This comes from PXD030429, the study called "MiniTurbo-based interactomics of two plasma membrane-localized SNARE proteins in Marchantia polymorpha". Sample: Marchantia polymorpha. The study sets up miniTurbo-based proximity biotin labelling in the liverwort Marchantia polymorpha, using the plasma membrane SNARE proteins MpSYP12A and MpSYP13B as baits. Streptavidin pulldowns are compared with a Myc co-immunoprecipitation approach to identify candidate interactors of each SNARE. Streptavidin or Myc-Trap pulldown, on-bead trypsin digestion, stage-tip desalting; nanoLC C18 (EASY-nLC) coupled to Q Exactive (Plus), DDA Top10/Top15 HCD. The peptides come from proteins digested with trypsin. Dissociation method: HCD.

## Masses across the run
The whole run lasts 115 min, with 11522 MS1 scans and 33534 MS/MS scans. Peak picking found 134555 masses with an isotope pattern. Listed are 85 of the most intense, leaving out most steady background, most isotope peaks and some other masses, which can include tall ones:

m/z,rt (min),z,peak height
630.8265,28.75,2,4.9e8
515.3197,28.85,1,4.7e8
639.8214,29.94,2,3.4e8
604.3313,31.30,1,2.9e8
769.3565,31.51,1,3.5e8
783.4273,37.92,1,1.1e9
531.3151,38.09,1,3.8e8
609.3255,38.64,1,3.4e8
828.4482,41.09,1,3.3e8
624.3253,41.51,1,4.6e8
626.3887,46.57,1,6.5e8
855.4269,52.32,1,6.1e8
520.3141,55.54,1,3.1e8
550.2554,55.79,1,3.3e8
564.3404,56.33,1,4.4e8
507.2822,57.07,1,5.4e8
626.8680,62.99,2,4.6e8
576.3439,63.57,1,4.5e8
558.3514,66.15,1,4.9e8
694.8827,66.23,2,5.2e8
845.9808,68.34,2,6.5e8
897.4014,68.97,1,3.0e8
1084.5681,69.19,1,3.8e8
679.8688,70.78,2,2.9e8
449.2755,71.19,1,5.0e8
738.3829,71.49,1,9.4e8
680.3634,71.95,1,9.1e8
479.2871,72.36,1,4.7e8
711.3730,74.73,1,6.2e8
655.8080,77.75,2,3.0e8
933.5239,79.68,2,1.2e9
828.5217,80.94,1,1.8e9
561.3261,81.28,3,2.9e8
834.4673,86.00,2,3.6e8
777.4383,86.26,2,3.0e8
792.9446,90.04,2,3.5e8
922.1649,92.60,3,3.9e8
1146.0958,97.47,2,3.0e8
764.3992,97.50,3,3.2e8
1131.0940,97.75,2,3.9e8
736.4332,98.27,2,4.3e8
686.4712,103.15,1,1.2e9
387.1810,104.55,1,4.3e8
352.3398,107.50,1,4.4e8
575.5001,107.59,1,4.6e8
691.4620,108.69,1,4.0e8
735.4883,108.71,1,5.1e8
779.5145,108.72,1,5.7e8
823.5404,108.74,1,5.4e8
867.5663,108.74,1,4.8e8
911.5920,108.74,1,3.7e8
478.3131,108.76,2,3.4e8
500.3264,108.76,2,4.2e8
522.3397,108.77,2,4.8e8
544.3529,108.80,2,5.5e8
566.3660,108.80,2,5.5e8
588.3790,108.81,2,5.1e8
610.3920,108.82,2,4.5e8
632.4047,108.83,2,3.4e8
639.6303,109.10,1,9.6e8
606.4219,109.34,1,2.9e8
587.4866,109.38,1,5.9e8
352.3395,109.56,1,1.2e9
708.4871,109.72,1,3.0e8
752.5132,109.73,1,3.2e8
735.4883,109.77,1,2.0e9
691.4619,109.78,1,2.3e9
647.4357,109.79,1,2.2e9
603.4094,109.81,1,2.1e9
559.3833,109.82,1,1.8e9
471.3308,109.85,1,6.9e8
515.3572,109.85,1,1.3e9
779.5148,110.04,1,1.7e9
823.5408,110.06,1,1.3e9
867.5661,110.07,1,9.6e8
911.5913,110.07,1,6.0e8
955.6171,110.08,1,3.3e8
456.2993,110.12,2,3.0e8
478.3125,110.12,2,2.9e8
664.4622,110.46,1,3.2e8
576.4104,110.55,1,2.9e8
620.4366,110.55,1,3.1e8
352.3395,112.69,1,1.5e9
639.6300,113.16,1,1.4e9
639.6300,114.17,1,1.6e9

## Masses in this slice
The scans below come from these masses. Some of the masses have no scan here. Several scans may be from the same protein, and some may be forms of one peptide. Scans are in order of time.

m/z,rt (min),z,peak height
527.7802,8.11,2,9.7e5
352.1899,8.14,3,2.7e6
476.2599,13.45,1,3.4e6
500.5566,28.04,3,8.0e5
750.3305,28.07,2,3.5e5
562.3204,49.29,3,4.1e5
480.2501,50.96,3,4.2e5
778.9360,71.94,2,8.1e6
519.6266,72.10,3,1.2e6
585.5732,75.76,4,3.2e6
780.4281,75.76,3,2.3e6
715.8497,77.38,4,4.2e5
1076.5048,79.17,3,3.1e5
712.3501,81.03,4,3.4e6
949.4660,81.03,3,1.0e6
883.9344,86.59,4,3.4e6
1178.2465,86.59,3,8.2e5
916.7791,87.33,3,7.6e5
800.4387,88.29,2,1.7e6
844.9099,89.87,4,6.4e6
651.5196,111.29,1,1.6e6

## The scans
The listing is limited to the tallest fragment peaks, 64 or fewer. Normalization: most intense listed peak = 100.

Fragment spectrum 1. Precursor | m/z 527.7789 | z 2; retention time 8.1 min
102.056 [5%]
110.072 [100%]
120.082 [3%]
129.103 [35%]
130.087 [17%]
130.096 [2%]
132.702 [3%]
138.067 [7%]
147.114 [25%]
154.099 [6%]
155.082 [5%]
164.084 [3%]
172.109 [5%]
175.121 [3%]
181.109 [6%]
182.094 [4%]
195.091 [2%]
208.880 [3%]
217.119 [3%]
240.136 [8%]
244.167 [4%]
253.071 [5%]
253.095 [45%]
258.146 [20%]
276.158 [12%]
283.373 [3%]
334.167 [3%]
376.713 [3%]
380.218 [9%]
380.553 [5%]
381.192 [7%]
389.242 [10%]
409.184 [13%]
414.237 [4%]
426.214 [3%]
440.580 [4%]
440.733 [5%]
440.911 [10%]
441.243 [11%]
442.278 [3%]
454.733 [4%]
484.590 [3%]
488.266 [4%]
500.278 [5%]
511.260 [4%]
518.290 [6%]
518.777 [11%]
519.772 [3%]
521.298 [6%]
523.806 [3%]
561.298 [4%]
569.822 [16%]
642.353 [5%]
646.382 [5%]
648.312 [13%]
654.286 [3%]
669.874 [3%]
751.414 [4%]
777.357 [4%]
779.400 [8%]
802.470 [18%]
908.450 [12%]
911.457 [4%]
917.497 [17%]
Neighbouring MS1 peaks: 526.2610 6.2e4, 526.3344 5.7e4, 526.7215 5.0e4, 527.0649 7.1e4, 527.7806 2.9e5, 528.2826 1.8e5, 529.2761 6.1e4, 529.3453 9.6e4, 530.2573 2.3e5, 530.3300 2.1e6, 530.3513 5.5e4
Possible peptides: {"HDGVKEIEK": 0.99}
Matched peaks: imm. E = 102.06, imm. H = 110.07, y1-H2O = 129.10, y1-NH3 = 130.09, y1 = 147.11, b2 = 253.10, y2-H2O = 258.15, y2 = 276.16, a4 = 381.19, y3 = 389.24, b4 = 409.18, internal-GVKE = 414.24, b8++ = 454.73, y4-H2O = 500.28, y4 = 518.29, parent-H2O++ = 518.78, y5 = 646.38, b6-H2O = 648.31, a7 = 751.41, b7 = 779.40, y7 = 802.47, b8 = 908.45, y8 = 917.50

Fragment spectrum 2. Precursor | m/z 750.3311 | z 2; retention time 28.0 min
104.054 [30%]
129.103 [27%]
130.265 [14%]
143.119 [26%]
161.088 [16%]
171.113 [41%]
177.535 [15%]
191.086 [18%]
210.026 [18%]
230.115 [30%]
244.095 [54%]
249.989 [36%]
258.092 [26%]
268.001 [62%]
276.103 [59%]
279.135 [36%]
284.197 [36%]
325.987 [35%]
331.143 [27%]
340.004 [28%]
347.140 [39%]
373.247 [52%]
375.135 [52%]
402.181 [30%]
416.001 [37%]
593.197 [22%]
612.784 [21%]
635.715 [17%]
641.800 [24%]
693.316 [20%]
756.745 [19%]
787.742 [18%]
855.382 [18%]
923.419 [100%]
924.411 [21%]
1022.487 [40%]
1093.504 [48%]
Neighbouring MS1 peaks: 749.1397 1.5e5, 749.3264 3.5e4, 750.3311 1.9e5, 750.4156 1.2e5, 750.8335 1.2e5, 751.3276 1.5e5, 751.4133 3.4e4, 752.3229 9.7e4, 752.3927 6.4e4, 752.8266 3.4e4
Possible peptides: {"MSGMAVTEEC[Carbamidomethyl]KEK": 0.90}
Matched peaks: imm. M = 104.05, y1-H2O = 129.10, a2 = 191.09, b3-H2O = 258.09, b3 = 276.10, internal-SGMA = 347.14, y10++ = 612.78, y5 = 693.32, y7 = 923.42, y8 = 1022.49, y9 = 1093.50

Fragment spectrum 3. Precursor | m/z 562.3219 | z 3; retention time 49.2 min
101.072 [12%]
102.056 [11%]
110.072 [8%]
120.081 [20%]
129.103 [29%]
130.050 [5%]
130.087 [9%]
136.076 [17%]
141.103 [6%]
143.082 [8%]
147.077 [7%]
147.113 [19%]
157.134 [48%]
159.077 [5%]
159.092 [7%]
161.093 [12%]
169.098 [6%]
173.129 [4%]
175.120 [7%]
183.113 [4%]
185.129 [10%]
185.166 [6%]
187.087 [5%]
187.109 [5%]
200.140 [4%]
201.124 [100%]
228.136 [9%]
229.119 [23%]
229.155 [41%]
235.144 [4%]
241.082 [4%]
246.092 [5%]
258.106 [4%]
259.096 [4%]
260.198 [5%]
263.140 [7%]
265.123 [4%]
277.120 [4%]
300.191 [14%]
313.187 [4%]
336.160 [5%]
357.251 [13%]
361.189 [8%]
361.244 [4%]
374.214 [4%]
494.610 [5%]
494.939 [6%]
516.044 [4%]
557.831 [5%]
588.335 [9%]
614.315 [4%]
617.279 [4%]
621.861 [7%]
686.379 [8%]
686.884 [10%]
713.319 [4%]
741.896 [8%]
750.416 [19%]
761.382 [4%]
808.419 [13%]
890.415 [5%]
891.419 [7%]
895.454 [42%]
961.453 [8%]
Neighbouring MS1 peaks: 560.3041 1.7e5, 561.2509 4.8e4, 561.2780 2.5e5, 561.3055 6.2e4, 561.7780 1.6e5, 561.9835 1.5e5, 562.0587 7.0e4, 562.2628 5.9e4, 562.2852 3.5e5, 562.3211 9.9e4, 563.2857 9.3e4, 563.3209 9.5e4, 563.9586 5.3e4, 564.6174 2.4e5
Possible peptides: {"AIQEQGRGQIIETIK isolated at M+1": 0.99}
Matched peaks: imm. Q = 101.07, imm. E = 102.06, y1-H2O = 129.10, y1-NH3 = 130.09, y1 = 147.11, a2 = 157.13, b2 = 185.13, y2 = 260.20, b3 = 313.19, y3 = 361.24, y10++ = 557.83, y11++ = 621.86, y12++ = 686.38, y12++ M+1 = 686.88, y13-NH3++ = 741.90, y13++ = 750.42

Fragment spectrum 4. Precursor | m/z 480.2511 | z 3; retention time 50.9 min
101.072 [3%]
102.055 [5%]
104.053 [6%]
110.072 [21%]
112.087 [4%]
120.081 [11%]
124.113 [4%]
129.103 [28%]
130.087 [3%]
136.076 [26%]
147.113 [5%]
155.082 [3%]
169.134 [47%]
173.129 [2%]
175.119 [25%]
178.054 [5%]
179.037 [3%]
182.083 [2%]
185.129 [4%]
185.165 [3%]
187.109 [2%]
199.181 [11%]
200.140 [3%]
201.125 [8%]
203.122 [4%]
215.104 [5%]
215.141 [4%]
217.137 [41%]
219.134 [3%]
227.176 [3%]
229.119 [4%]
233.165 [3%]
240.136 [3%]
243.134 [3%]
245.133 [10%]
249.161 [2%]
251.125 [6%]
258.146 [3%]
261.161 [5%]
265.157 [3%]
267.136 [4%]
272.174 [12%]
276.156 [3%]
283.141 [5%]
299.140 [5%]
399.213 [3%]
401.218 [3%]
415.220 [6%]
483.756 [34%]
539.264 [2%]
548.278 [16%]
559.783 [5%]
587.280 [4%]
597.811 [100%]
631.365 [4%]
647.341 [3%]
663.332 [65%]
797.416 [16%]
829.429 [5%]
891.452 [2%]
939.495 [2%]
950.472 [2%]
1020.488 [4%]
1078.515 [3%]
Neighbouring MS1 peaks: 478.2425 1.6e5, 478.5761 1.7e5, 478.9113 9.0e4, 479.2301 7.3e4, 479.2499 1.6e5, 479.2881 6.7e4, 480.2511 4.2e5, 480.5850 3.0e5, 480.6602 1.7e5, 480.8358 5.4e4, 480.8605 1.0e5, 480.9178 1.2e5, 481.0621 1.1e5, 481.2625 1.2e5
Possible peptides: {"IMVEYRETIER": 0.95}
Matched peaks: imm. E = 102.06, imm. M = 104.05, imm. R-NH3 = 112.09, imm. Y = 136.08, y1 = 175.12, internal-VE-CO = 201.13, internal-TI = 215.14, a2 = 217.14, internal-VE = 229.12, internal-IE = 243.13, b2 = 245.13, y7++ = 483.76, y8++ = 548.28, b9-NH3++ = 559.78, y9++ = 597.81, y5 = 647.34, y10++ = 663.33, y8-NH3 = 1078.52

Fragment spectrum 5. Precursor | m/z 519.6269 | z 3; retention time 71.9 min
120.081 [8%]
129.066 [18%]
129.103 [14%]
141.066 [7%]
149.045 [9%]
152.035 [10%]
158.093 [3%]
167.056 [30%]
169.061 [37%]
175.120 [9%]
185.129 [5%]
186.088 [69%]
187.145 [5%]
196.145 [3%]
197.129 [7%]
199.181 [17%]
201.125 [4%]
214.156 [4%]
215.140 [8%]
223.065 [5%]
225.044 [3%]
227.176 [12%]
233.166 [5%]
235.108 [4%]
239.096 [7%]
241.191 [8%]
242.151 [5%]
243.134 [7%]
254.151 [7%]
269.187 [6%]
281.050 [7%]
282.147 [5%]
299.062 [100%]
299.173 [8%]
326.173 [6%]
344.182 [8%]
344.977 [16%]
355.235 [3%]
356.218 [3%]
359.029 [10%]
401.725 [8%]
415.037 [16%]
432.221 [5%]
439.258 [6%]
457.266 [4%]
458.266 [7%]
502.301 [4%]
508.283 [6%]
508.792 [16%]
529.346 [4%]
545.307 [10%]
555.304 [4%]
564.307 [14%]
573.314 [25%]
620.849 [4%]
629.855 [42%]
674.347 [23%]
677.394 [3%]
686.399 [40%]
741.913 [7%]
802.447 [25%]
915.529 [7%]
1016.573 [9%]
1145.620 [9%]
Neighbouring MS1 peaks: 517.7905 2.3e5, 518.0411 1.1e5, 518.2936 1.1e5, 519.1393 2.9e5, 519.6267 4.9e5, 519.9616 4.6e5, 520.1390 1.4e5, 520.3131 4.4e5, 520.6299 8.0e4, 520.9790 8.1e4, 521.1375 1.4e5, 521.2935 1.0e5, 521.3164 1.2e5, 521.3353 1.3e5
Possible peptides: {"GQIIETIKEIQER": 0.99}
Matched peaks: a2 = 158.09, b2-NH3 = 169.06, y1 = 175.12, b2 = 186.09, internal-TI-CO = 187.15, internal-TI-H2O = 197.13, internal-II-CO = 199.18, internal-QI-CO = 214.16, internal-TI = 215.14, internal-II = 227.18, internal-QI = 242.15, internal-IE = 243.13, b3-NH3 = 282.15, b3 = 299.17, internal-IET-H2O = 326.17, internal-IET = 344.18, internal-QII = 355.24, internal-IIE = 356.22, y6++ = 401.73, y3 = 432.22, internal-IIET = 457.27, y7++ = 458.27, y8++ = 508.79, y4 = 545.31, y9-H2O++ = 564.31, y9++ = 573.31, y10-H2O++ = 620.85, y10++ = 629.86, y5 = 674.35, y11-H2O++ = 677.39, y11++ = 686.40, y12-NH3++ = 741.91, y6 = 802.45, y7 = 915.53, y8 = 1016.57, y9 = 1145.62

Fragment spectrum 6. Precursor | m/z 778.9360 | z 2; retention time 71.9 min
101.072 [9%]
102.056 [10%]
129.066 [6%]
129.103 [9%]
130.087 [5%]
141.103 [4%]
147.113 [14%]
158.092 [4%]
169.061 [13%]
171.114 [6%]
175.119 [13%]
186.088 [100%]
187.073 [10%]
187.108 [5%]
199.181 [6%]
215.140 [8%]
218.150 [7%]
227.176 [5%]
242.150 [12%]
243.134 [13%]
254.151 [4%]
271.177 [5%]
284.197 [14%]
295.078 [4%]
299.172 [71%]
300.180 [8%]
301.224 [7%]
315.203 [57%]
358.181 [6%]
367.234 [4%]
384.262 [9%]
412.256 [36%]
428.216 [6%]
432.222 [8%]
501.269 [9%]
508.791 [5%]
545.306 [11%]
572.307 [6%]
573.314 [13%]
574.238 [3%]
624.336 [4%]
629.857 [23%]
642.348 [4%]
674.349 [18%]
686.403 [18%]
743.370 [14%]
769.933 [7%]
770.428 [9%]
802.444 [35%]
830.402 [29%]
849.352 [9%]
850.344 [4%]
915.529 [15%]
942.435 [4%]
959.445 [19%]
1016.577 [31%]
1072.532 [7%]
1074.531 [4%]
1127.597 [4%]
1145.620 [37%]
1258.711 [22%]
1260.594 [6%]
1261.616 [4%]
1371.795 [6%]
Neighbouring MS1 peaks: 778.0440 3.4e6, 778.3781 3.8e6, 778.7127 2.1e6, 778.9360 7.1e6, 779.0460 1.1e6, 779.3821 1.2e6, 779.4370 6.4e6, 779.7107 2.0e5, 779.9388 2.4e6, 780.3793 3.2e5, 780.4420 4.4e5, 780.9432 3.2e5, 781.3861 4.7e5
Same neutral mass as scan 5, in a different charge state and at about the same time. The peaks in common include scan 5's y6, y7, y8, y8++, y9, y9++, y10++ and y11++.
Possible peptides: {"GQIIETIKEIQER": 0.99}
Matched peaks: imm. Q = 101.07, imm. E = 102.06, a2 = 158.09, b2-NH3 = 169.06, y1 = 175.12, b2 = 186.09, internal-II-CO = 199.18, internal-TI = 215.14, internal-II = 227.18, internal-QI = 242.15, internal-IE = 243.13, a3 = 271.18, b3 = 299.17, a4 = 384.26, b4 = 412.26, y3 = 432.22, y8++ = 508.79, y4 = 545.31, y9++ = 573.31, b6-H2O = 624.34, y10++ = 629.86, b6 = 642.35, y5 = 674.35, y11++ = 686.40, parent-H2O++ = 769.93, parent-NH3++ = 770.43, y6 = 802.44, y7 = 915.53, y8 = 1016.58, y9 = 1145.62, y10 = 1258.71, y11 = 1371.80

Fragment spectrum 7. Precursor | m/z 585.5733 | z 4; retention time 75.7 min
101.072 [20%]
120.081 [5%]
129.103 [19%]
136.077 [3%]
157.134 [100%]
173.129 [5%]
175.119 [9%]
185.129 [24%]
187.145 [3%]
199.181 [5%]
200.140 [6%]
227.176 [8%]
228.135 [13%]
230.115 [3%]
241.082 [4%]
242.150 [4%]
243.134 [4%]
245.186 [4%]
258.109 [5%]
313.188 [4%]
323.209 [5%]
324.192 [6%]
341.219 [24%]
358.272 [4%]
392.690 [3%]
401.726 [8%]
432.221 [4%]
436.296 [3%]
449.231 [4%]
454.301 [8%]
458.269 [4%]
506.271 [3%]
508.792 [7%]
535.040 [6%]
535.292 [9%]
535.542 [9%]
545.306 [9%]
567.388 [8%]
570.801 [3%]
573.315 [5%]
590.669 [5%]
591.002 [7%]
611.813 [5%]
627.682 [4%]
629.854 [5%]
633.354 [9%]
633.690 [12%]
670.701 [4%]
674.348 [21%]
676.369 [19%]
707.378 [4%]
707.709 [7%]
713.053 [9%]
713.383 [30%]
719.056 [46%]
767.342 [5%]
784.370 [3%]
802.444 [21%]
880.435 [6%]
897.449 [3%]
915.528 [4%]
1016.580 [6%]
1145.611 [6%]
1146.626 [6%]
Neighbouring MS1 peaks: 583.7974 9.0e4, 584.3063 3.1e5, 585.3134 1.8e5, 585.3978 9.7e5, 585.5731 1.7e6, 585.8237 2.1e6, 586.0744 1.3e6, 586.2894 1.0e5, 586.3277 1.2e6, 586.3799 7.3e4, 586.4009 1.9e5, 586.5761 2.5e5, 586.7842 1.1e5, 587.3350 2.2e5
Against scan 5, this peptide measures about 782.41 Da heavier. Recurring here: that scan's y6++, y7, y7++, y8, y8++, y9, y9++ and y10++.
Possible peptides: {"AIQEQGRGQIIETIKEIQER": 0.99}
Matched peaks: imm. Q = 101.07, a2 = 157.13, y1 = 175.12, b2 = 185.13, internal-II-CO = 199.18, internal-II = 227.18, internal-QE-CO = 230.12, internal-IQ = 242.15, internal-IE = 243.13, internal-QE = 258.11, b3 = 313.19, y6++ = 401.73, y3 = 432.22, y7++ = 458.27, y8++ = 508.79, y4 = 545.31, y9++ = 573.32, y15+++ = 590.67, y15+++ M+1 = 591.00, y10++ = 629.85, y16+++ = 633.35, y16+++ M+1 = 633.69, y5 = 674.35, y17+++ = 676.37, y18+++ = 719.06, y6 = 802.44, y7 = 915.53, y8 = 1016.58, y9 = 1145.61

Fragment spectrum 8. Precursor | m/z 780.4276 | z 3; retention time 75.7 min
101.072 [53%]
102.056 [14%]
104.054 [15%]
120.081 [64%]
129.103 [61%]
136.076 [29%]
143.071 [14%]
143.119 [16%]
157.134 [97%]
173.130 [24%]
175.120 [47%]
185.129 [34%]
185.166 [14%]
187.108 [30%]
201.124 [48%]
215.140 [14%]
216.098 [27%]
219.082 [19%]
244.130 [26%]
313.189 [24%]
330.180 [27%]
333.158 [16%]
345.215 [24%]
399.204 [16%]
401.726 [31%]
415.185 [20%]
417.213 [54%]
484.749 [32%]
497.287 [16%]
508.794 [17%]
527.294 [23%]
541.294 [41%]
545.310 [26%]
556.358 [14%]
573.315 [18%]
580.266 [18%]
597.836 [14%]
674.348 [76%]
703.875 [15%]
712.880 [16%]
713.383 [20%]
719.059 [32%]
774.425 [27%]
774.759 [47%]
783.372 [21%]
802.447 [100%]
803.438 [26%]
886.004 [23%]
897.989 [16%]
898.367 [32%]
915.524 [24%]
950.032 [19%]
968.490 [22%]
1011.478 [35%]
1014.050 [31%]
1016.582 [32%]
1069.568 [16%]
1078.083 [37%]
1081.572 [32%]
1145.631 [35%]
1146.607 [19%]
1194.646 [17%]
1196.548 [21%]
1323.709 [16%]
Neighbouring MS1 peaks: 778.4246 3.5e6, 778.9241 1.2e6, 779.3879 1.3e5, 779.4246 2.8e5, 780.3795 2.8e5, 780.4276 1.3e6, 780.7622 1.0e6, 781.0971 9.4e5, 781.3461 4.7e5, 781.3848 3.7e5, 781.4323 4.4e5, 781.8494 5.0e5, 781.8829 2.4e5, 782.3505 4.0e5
Same neutral mass as scan 7, at another charge and at about the same time. The peaks in common include scan 7's y6, y6++, y7, y8, y8++, y9, y9++ and y18+++.
Possible peptides: {"AIQEQGRGQIIETIKEIQER": 0.99}
Matched peaks: imm. Q = 101.07, imm. E = 102.06, a2 = 157.13, y1 = 175.12, b2 = 185.13, internal-TI = 215.14, b3 = 313.19, y6++ = 401.73, b9++ = 484.75, y8++ = 508.79, y4-H2O = 527.29, b10++ = 541.29, y4 = 545.31, y9++ = 573.32, b11++ = 597.84, y5 = 674.35, b13-H2O++ = 703.88, b13++ = 712.88, b13++ M+1 = 713.38, y18+++ = 719.06, parent-H2O+++ = 774.43, parent-NH3+++ = 774.76, y6 = 802.45, b16++ = 897.99, y7 = 915.52, b9 = 968.49, y17++ = 1014.05, y8 = 1016.58, y18-NH3++ = 1069.57, y18++ = 1078.08, b10 = 1081.57, y9 = 1145.63, b11 = 1194.65, b12 = 1323.71

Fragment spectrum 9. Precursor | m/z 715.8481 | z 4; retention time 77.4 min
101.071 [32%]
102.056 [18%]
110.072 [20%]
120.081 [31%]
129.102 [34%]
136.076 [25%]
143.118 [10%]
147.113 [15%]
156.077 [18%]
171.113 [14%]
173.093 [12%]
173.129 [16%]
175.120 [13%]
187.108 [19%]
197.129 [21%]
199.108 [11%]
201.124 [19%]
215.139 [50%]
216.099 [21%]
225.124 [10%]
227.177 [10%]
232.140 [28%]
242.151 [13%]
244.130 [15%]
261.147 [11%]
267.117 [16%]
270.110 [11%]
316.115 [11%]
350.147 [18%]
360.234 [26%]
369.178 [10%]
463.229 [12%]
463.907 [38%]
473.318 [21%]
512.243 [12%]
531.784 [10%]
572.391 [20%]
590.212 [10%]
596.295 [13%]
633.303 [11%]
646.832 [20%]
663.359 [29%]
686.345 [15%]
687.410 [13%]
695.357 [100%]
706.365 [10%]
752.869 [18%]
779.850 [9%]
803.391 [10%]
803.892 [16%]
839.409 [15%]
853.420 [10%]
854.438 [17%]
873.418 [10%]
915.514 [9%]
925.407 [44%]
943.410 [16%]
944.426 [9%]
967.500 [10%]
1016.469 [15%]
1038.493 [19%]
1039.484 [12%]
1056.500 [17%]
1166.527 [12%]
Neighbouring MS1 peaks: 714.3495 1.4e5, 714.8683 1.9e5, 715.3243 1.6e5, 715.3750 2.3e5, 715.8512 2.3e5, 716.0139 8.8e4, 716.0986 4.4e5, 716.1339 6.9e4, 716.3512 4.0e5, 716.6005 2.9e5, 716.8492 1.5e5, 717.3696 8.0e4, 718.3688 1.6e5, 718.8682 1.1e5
Possible peptides: {"ELDGVHYELQATDPTEM[Oxidation]DLDVIKGR": 0.99}
Matched peaks: imm. Q = 101.07, a1 = 102.06, imm. H = 110.07, imm. Y = 136.08, internal-PT-CO = 171.11, internal-AT = 173.09, y1 = 175.12, internal-PT = 199.11, a2 = 215.14, b2-H2O = 225.12, y2 = 232.14, internal-LQ = 242.15, y3 = 360.23, y12+++ = 463.91, y4 = 473.32, y9++ = 531.78, y5 = 572.39, internal-PTEM[Oxidation]D = 590.21, b6-H2O = 633.30, y11++ = 646.83, y12-CH4SO++ = 663.36, y12-H2O++ = 686.35, y6 = 687.41, y12++ = 695.36, y13++ = 752.87, y14++ = 803.39, y14++ M+1 = 803.89, y23+++ = 873.42, y8 = 915.51, b8-H2O = 925.41, b8 = 943.41, b9-H2O = 1038.49, b9 = 1056.50

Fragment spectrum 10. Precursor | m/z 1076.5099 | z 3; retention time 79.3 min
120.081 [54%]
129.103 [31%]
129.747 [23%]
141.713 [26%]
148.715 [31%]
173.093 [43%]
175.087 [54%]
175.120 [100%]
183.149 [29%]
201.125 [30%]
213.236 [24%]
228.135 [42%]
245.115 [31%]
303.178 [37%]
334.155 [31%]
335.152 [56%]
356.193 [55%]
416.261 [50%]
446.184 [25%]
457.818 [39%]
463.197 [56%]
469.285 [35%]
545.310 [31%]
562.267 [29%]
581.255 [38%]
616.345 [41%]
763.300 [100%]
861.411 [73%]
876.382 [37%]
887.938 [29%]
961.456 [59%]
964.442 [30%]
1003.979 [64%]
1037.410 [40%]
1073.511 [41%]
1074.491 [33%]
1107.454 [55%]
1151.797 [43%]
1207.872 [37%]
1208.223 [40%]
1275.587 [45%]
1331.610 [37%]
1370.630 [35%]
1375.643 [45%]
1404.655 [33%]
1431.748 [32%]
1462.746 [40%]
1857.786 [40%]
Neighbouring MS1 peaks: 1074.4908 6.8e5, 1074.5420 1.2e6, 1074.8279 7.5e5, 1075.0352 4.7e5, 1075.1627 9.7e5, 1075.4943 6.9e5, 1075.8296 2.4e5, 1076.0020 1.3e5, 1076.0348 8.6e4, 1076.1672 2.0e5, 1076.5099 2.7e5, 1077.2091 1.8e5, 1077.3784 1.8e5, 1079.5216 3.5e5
Possible peptides: {"VQQIVVDKAGAPTEDYDAFAAC[Carbamidomethyl]LPESDC[Carbamidomethyl]R isolated at M+2": 0.90}
Matched peaks: imm. F = 120.08, y1 = 175.12, b2 = 228.14, y2 = 335.15, b3 = 356.19, b4 = 469.29, y6 = 763.30, y7 = 876.38, y9 = 1107.45

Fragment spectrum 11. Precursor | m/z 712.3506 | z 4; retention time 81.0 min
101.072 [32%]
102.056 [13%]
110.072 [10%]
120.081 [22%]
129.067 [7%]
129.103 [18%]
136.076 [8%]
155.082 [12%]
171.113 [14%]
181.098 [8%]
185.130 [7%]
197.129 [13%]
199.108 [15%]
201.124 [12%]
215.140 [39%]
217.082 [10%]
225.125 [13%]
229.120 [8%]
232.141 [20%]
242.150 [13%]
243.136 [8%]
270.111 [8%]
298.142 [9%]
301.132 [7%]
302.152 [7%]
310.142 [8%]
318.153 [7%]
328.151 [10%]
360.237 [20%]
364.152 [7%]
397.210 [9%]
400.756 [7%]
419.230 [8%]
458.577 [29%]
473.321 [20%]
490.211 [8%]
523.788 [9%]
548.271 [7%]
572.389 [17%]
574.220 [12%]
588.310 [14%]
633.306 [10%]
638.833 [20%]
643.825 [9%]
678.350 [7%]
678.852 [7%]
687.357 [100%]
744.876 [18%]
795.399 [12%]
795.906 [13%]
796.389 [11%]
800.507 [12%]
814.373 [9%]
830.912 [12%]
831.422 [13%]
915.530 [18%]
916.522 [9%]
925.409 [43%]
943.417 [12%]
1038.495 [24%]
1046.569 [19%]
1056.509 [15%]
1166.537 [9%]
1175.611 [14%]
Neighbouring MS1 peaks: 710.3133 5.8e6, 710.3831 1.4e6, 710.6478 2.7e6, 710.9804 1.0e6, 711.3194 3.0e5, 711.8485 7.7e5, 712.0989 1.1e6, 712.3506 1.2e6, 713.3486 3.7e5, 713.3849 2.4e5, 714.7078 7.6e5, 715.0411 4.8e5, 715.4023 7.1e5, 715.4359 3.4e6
Possible peptides: {"ELDGVHYELQATDPTEMDLDVIKGR isolated at M+2": 0.99}
Matched peaks: imm. Q = 101.07, a1 = 102.06, imm. H = 110.07, imm. Y = 136.08, internal-PT-CO = 171.11, internal-PT-H2O = 181.10, internal-PT = 199.11, internal-LD-CO = 201.12, a2 = 215.14, internal-TD = 217.08, b2-H2O = 225.13, internal-LD = 229.12, y2 = 232.14, internal-LQ = 242.15, b2 = 243.14, internal-HY = 301.13, internal-PTE-H2O = 310.14, internal-PTE = 328.15, y3 = 360.24, y7++ = 400.76, y12+++ = 458.58, y4 = 473.32, y9++ = 523.79, y5 = 572.39, internal-PTEMD = 574.22, y10++ = 588.31, b6-H2O = 633.31, y11++ = 638.83, y12-H2O++ = 678.35, y12-NH3++ = 678.85, y12++ = 687.36, y13++ = 744.88, y14++ = 795.40, y14++ M+1 = 795.91, y7 = 800.51, b7 = 814.37, y15++ = 830.91, y8 = 915.53, b8-H2O = 925.41, b8 = 943.42, b9-H2O = 1038.50, y9 = 1046.57, b9 = 1056.51, y10 = 1175.61

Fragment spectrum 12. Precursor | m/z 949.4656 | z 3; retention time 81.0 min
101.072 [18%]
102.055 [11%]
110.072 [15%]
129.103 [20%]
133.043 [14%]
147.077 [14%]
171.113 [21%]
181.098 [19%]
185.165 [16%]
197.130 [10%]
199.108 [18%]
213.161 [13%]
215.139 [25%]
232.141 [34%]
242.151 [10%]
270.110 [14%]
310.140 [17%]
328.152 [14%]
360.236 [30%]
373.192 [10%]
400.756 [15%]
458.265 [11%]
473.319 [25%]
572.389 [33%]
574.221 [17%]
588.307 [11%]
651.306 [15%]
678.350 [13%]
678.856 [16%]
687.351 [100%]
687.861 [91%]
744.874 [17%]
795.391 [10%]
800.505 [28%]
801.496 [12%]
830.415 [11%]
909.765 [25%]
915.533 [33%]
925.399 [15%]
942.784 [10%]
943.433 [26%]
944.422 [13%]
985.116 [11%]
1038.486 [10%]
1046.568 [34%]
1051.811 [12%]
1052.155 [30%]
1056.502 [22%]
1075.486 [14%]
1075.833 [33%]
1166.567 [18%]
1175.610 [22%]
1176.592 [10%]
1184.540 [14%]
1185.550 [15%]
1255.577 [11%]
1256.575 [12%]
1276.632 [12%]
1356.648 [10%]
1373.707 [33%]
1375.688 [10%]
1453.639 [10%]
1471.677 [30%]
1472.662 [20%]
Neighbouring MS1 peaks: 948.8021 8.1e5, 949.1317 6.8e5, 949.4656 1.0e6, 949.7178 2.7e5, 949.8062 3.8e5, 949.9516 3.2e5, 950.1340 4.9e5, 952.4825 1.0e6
Possible peptides: {"ELDGVHYELQATDPTEMDLDVIKGR isolated at M+2": 0.99}
Matched peaks: imm. Q = 101.07, a1 = 102.06, imm. H = 110.07, internal-PT-CO = 171.11, internal-PT-H2O = 181.10, internal-VI-CO = 185.17, internal-PT = 199.11, internal-VI = 213.16, a2 = 215.14, y2 = 232.14, internal-LQ = 242.15, internal-PTE-H2O = 310.14, internal-PTE = 328.15, y3 = 360.24, y7++ = 400.76, y8++ = 458.27, y4 = 473.32, y5 = 572.39, internal-PTEMD = 574.22, y10++ = 588.31, b6 = 651.31, y12-H2O++ = 678.35, y12-NH3++ = 678.86, y12++ = 687.35, y13++ = 744.87, y14++ = 795.39, y7 = 800.51, y8 = 915.53, b8-H2O = 925.40, parent-H2O+++ = 942.78, b8 = 943.43, b9-H2O = 1038.49, y9 = 1046.57, b9 = 1056.50, b10-H2O = 1166.57, y10 = 1175.61, b10 = 1184.54, b10 M+1 = 1185.55, b11 = 1255.58, b11 M+1 = 1256.58, y11 = 1276.63, b12 = 1356.65, y12 = 1373.71, b13-H2O = 1453.64, b13 = 1471.68

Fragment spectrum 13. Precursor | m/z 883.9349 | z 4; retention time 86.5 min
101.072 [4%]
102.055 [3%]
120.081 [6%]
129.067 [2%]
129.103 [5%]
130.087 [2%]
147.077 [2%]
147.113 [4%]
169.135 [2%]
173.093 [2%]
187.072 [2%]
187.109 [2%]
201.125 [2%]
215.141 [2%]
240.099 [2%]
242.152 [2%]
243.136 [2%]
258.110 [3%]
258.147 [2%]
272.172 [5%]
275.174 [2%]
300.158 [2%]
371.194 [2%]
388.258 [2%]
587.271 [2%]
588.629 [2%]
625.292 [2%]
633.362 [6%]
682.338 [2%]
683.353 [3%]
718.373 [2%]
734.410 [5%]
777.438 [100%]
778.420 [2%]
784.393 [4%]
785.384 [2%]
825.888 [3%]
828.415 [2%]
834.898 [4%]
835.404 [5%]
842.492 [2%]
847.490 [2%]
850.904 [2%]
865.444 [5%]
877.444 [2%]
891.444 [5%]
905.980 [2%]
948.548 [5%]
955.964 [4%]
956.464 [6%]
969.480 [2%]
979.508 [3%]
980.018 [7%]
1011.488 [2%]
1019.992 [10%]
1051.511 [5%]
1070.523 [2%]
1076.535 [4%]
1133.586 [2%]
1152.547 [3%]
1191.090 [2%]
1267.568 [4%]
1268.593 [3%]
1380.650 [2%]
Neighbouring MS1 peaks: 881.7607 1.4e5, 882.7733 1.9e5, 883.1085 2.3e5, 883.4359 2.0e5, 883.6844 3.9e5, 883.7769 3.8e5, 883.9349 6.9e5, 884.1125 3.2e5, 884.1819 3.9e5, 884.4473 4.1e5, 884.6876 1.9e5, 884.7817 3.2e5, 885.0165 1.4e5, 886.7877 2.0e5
Possible peptides: {"RYYTVTGQKPDEETLEQIIDTGESENFLQK isolated at M+1": 0.99}
Matched peaks: imm. Q = 101.07, imm. E = 102.06, imm. F = 120.08, y1-H2O = 129.10, y1-NH3 = 130.09, y1 = 147.11, y2-NH3 = 258.15, y2 = 275.17, internal-LEQ = 371.19, y3 = 388.26, y11-H2O++ = 625.29, b5 = 683.35, y6 = 778.42, b6 = 784.39, b14-H2O++ = 825.89, b14++ = 834.90, b14++ M+1 = 835.40, y7 = 865.44, b15++ = 891.44, b16++ = 955.96, b16++ M+1 = 956.46, b8 = 969.48, b17-NH3++ = 1011.49, b17++ = 1019.99, y9 = 1051.51, b18++ = 1076.54, y10 = 1152.55, y11 = 1267.57, y12 = 1380.65

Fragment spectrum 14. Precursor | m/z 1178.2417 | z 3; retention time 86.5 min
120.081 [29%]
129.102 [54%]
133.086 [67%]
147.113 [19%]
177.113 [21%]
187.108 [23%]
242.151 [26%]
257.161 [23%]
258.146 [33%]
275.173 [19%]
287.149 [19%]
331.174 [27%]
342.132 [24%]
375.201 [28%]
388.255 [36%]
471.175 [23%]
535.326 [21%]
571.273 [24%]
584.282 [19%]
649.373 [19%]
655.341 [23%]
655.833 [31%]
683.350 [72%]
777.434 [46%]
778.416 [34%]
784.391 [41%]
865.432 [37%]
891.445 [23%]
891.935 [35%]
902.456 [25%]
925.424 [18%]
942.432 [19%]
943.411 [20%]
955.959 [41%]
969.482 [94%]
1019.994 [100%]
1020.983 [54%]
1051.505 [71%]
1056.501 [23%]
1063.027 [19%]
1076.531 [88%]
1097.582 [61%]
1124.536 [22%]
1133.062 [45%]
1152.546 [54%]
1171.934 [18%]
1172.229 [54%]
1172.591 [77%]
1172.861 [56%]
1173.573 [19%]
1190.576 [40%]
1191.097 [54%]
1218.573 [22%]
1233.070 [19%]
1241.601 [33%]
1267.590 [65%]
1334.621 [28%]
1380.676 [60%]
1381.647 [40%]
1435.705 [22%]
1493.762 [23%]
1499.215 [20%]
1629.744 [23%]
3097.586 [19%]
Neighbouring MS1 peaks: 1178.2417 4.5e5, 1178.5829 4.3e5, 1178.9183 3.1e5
Possible peptides: {"RYYTVTGQKPDEETLEQIIDTGESENFLQK isolated at M+1": 0.90}
Matched peaks: imm. F = 120.08, y1-H2O = 129.10, y1 = 147.11, internal-QI = 242.15, y2-H2O = 257.16, y2-NH3 = 258.15, y2 = 275.17, internal-PDE = 342.13, internal-NFL = 375.20, y3 = 388.26, internal-PDEE = 471.18, y4 = 535.33, b4 = 584.28, y5 = 649.37, b11++ = 655.34, b5 = 683.35, y6 = 778.42, b6 = 784.39, y7 = 865.43, b15++ = 891.45, b16++ = 955.96, b8 = 969.48, b17++ = 1019.99, y9 = 1051.51, b18++ = 1076.53, b9 = 1097.58, b19++ = 1133.06, y10 = 1152.55, parent-NH3+++ = 1172.23, b20++ = 1190.58, y11 = 1267.59, y12 = 1380.68, y13 = 1493.76, b26++ = 1499.22

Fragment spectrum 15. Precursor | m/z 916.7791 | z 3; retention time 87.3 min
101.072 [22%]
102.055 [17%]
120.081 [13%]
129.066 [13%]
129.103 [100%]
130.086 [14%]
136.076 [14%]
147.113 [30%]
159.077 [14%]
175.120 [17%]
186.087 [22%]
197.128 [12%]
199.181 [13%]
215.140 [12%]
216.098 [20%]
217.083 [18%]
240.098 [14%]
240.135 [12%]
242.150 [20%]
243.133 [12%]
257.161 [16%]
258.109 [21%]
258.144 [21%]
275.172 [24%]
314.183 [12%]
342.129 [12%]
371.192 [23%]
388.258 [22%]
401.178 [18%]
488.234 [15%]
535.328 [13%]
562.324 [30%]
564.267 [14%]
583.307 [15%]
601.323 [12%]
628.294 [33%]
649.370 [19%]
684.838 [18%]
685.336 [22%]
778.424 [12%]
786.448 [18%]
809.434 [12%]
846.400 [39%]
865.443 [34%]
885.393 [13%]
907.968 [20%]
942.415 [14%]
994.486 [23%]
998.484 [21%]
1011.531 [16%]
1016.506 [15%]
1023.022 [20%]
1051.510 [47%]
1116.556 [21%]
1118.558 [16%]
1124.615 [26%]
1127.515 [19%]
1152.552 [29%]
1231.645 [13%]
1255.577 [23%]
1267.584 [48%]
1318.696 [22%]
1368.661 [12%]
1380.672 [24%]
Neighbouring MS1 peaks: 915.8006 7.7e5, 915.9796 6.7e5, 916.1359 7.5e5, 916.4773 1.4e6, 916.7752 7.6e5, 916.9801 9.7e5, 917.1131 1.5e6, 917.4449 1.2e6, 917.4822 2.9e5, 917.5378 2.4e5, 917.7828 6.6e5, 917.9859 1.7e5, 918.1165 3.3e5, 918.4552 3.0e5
Possible peptides: {"GQKPDEETLEQIIDTGESENFLQK": 0.99}
Matched peaks: imm. Q = 101.07, imm. E = 102.06, imm. F = 120.08, y1-H2O = 129.10, y1-NH3 = 130.09, y1 = 147.11, internal-TG = 159.08, b2 = 186.09, internal-TL-H2O = 197.13, internal-TL = 215.14, internal-DT = 217.08, internal-EQ-H2O = 240.10, internal-QI = 242.15, internal-LE = 243.13, y2-H2O = 257.16, internal-EQ = 258.11, y2-NH3 = 258.14, y2 = 275.17, b3 = 314.18, internal-PDE = 342.13, internal-LEQ = 371.19, y3 = 388.26, y4 = 535.33, b10++ = 564.27, b11++ = 628.29, y5 = 649.37, b12++ = 684.84, b12++ M+1 = 685.34, y6 = 778.42, y7 = 865.44, b8 = 885.39, y8 = 994.49, b9 = 998.48, y9 = 1051.51, b10 = 1127.52, y10 = 1152.55, b11 = 1255.58, y11 = 1267.58, b12 = 1368.66, y12 = 1380.67

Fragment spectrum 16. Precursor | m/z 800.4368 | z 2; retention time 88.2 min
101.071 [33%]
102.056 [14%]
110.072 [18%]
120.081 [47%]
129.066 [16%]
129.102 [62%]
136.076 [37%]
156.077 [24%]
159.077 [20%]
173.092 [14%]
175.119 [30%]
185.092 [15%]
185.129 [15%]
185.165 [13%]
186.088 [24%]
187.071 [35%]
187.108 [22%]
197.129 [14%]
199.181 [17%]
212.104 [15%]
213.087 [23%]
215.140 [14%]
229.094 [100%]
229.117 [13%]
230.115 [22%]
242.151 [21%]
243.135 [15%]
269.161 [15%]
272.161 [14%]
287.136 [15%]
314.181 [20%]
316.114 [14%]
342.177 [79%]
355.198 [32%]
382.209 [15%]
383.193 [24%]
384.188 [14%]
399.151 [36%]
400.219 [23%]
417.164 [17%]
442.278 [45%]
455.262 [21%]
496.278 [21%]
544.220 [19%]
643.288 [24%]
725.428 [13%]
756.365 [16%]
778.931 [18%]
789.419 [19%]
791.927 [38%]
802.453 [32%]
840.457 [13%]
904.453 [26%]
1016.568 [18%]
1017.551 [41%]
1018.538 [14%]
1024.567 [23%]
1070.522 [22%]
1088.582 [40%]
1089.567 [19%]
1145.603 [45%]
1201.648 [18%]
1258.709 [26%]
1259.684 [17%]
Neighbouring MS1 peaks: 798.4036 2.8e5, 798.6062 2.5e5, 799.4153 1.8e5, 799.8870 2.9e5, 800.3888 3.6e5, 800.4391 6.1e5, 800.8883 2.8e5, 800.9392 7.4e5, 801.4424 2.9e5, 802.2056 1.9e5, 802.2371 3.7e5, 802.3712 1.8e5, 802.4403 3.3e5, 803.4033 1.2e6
Compared with scan 5, this peptide measures about 43.00 Da heavier. Recurring here: that scan's y1, y6, y8 and y9. Moved by the same mass: that scan's b2 to 229.09, b3 to 342.18.
Possible peptides: {"[Carbamyl]-GQIIETIKEIQER": 0.75}
Matched peaks: imm. Q = 101.07, imm. E = 102.06, y1 = 175.12, b2 = 229.09, y2-NH3 = 287.14, a3 = 314.18, b3 = 342.18, b4 = 455.26, parent-NH3++ = 791.93, y6 = 802.45, y8 = 1016.57, y9 = 1145.60, y10 = 1258.71

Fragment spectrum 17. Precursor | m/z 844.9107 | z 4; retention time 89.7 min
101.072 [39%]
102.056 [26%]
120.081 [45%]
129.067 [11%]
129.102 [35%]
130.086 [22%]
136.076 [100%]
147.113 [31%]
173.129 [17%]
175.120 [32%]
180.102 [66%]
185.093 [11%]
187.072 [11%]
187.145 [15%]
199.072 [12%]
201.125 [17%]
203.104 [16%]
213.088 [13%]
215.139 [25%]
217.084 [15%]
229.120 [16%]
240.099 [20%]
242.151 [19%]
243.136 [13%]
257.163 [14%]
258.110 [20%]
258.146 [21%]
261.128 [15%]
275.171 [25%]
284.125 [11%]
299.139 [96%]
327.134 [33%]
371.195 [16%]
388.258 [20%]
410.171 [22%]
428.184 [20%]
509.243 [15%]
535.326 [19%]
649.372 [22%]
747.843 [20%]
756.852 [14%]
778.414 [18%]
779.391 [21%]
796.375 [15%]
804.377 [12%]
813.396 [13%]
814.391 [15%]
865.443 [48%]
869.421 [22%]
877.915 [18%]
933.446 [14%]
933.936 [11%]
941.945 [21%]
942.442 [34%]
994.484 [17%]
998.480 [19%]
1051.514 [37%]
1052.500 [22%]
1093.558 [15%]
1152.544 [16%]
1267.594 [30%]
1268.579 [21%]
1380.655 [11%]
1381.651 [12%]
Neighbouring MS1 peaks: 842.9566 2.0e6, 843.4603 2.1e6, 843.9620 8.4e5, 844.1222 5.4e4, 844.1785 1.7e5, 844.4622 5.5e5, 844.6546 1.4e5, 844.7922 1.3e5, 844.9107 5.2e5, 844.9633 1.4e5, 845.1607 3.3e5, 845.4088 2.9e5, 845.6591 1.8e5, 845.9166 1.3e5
Possible peptides: {"YYTVTGQKPDEETLEQIIDTGESENFLQK isolated at M+1": 0.99}
Matched peaks: imm. Q = 101.07, imm. E = 102.06, imm. F = 120.08, y1-H2O = 129.10, y1-NH3 = 130.09, imm. Y = 136.08, y1 = 147.11, internal-TV-CO = 173.13, internal-PD-CO = 185.09, internal-GE = 187.07, internal-TL-CO = 187.15, internal-DT-H2O = 199.07, internal-TV = 201.13, internal-PD = 213.09, internal-TL = 215.14, internal-DT = 217.08, internal-ID = 229.12, internal-EQ-H2O = 240.10, internal-QI = 242.15, internal-LE = 243.14, y2-H2O = 257.16, internal-EQ = 258.11, y2-NH3 = 258.15, y2 = 275.17, a2 = 299.14, b2 = 327.13, internal-LEQ = 371.20, y3 = 388.26, b3-H2O = 410.17, b3 = 428.18, b4-H2O = 509.24, y4 = 535.33, y5 = 649.37, b13-H2O++ = 747.84, b13++ = 756.85, y6 = 778.41, b14-H2O++ = 804.38, b14++ = 813.40, y7 = 865.44, b15++ = 877.92, b16-NH3++ = 933.45, b16++ = 941.95, b16++ M+1 = 942.44, y8 = 994.48, b17++ = 998.48, y9 = 1051.51, y10 = 1152.54, y11 = 1267.59, y12 = 1380.66, y12 M+1 = 1381.65

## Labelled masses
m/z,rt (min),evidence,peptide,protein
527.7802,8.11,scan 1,HDGVKEIEK,t-SNARE coiled-coil homology domain-containing protein (A0AAF6BLX3)
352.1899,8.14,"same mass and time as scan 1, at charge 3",HDGVKEIEK,t-SNARE coiled-coil homology domain-containing protein (A0AAF6BLX3)
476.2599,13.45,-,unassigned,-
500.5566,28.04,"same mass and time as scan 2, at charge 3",MSGMAVTEEC[Carbamidomethyl]KEK,ADF-H domain-containing protein (A0AAF6B2Z0)
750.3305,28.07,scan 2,MSGMAVTEEC[Carbamidomethyl]KEK,ADF-H domain-containing protein (A0AAF6B2Z0)
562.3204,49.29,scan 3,AIQEQGRGQIIETIK isolated at M+1,t-SNARE coiled-coil homology domain-containing protein (A0AAF6BLX3)
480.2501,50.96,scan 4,IMVEYRETIER,t-SNARE coiled-coil homology domain-containing protein (A0AAF6BLX3)
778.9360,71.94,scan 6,GQIIETIKEIQER,t-SNARE coiled-coil homology domain-containing protein (A0AAF6BLX3)
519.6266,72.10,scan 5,GQIIETIKEIQER,t-SNARE coiled-coil homology domain-containing protein (A0AAF6BLX3)
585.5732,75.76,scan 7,AIQEQGRGQIIETIKEIQER,t-SNARE coiled-coil homology domain-containing protein (A0AAF6BLX3)
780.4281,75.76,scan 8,AIQEQGRGQIIETIKEIQER,t-SNARE coiled-coil homology domain-containing protein (A0AAF6BLX3)
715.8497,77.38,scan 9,ELDGVHYELQATDPTEM[Oxidation]DLDVIKGR,ADF-H domain-containing protein (A0AAF6B2Z0)
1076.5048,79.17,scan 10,VQQIVVDKAGAPTEDYDAFAAC[Carbamidomethyl]LPESDC[Carbamidomethyl]R isolated at M+2,ADF-H domain-containing protein (A0AAF6B2Z0)
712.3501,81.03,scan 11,ELDGVHYELQATDPTEMDLDVIKGR isolated at M+2,ADF-H domain-containing protein (A0AAF6B2Z0)
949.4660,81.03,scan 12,ELDGVHYELQATDPTEMDLDVIKGR isolated at M+2,ADF-H domain-containing protein (A0AAF6B2Z0)
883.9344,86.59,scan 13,RYYTVTGQKPDEETLEQIIDTGESENFLQK isolated at M+1,t-SNARE coiled-coil homology domain-containing protein (A0AAF6BLX3)
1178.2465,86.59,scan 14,RYYTVTGQKPDEETLEQIIDTGESENFLQK isolated at M+1,t-SNARE coiled-coil homology domain-containing protein (A0AAF6BLX3)
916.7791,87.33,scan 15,GQKPDEETLEQIIDTGESENFLQK,t-SNARE coiled-coil homology domain-containing protein (A0AAF6BLX3)
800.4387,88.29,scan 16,[Carbamyl]-GQIIETIKEIQER (uncertain),"t-SNARE coiled-coil homology domain-containing protein (A0AAF6BLX3), if the peptide is right"
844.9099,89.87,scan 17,YYTVTGQKPDEETLEQIIDTGESENFLQK isolated at M+1,t-SNARE coiled-coil homology domain-containing protein (A0AAF6BLX3)
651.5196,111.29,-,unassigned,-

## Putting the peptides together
- Scans 1, 3, 4, 5, 6, 7, 8, 13, 14, 15 and 17: 8 peptides of t-SNARE coiled-coil homology domain-containing protein (Mp_6g00050, A0AAF6BLX3). These scans cover residues 155-224 of its 306 residues. Scan 16 may belong here too.
- Scans 2, 9, 10, 11 and 12: 3 peptides of ADF-H domain-containing protein (Mp_3g20570, A0AAF6B2Z0). These scans cover residues 5-17, 38-66 and 113-137 of its 139 residues.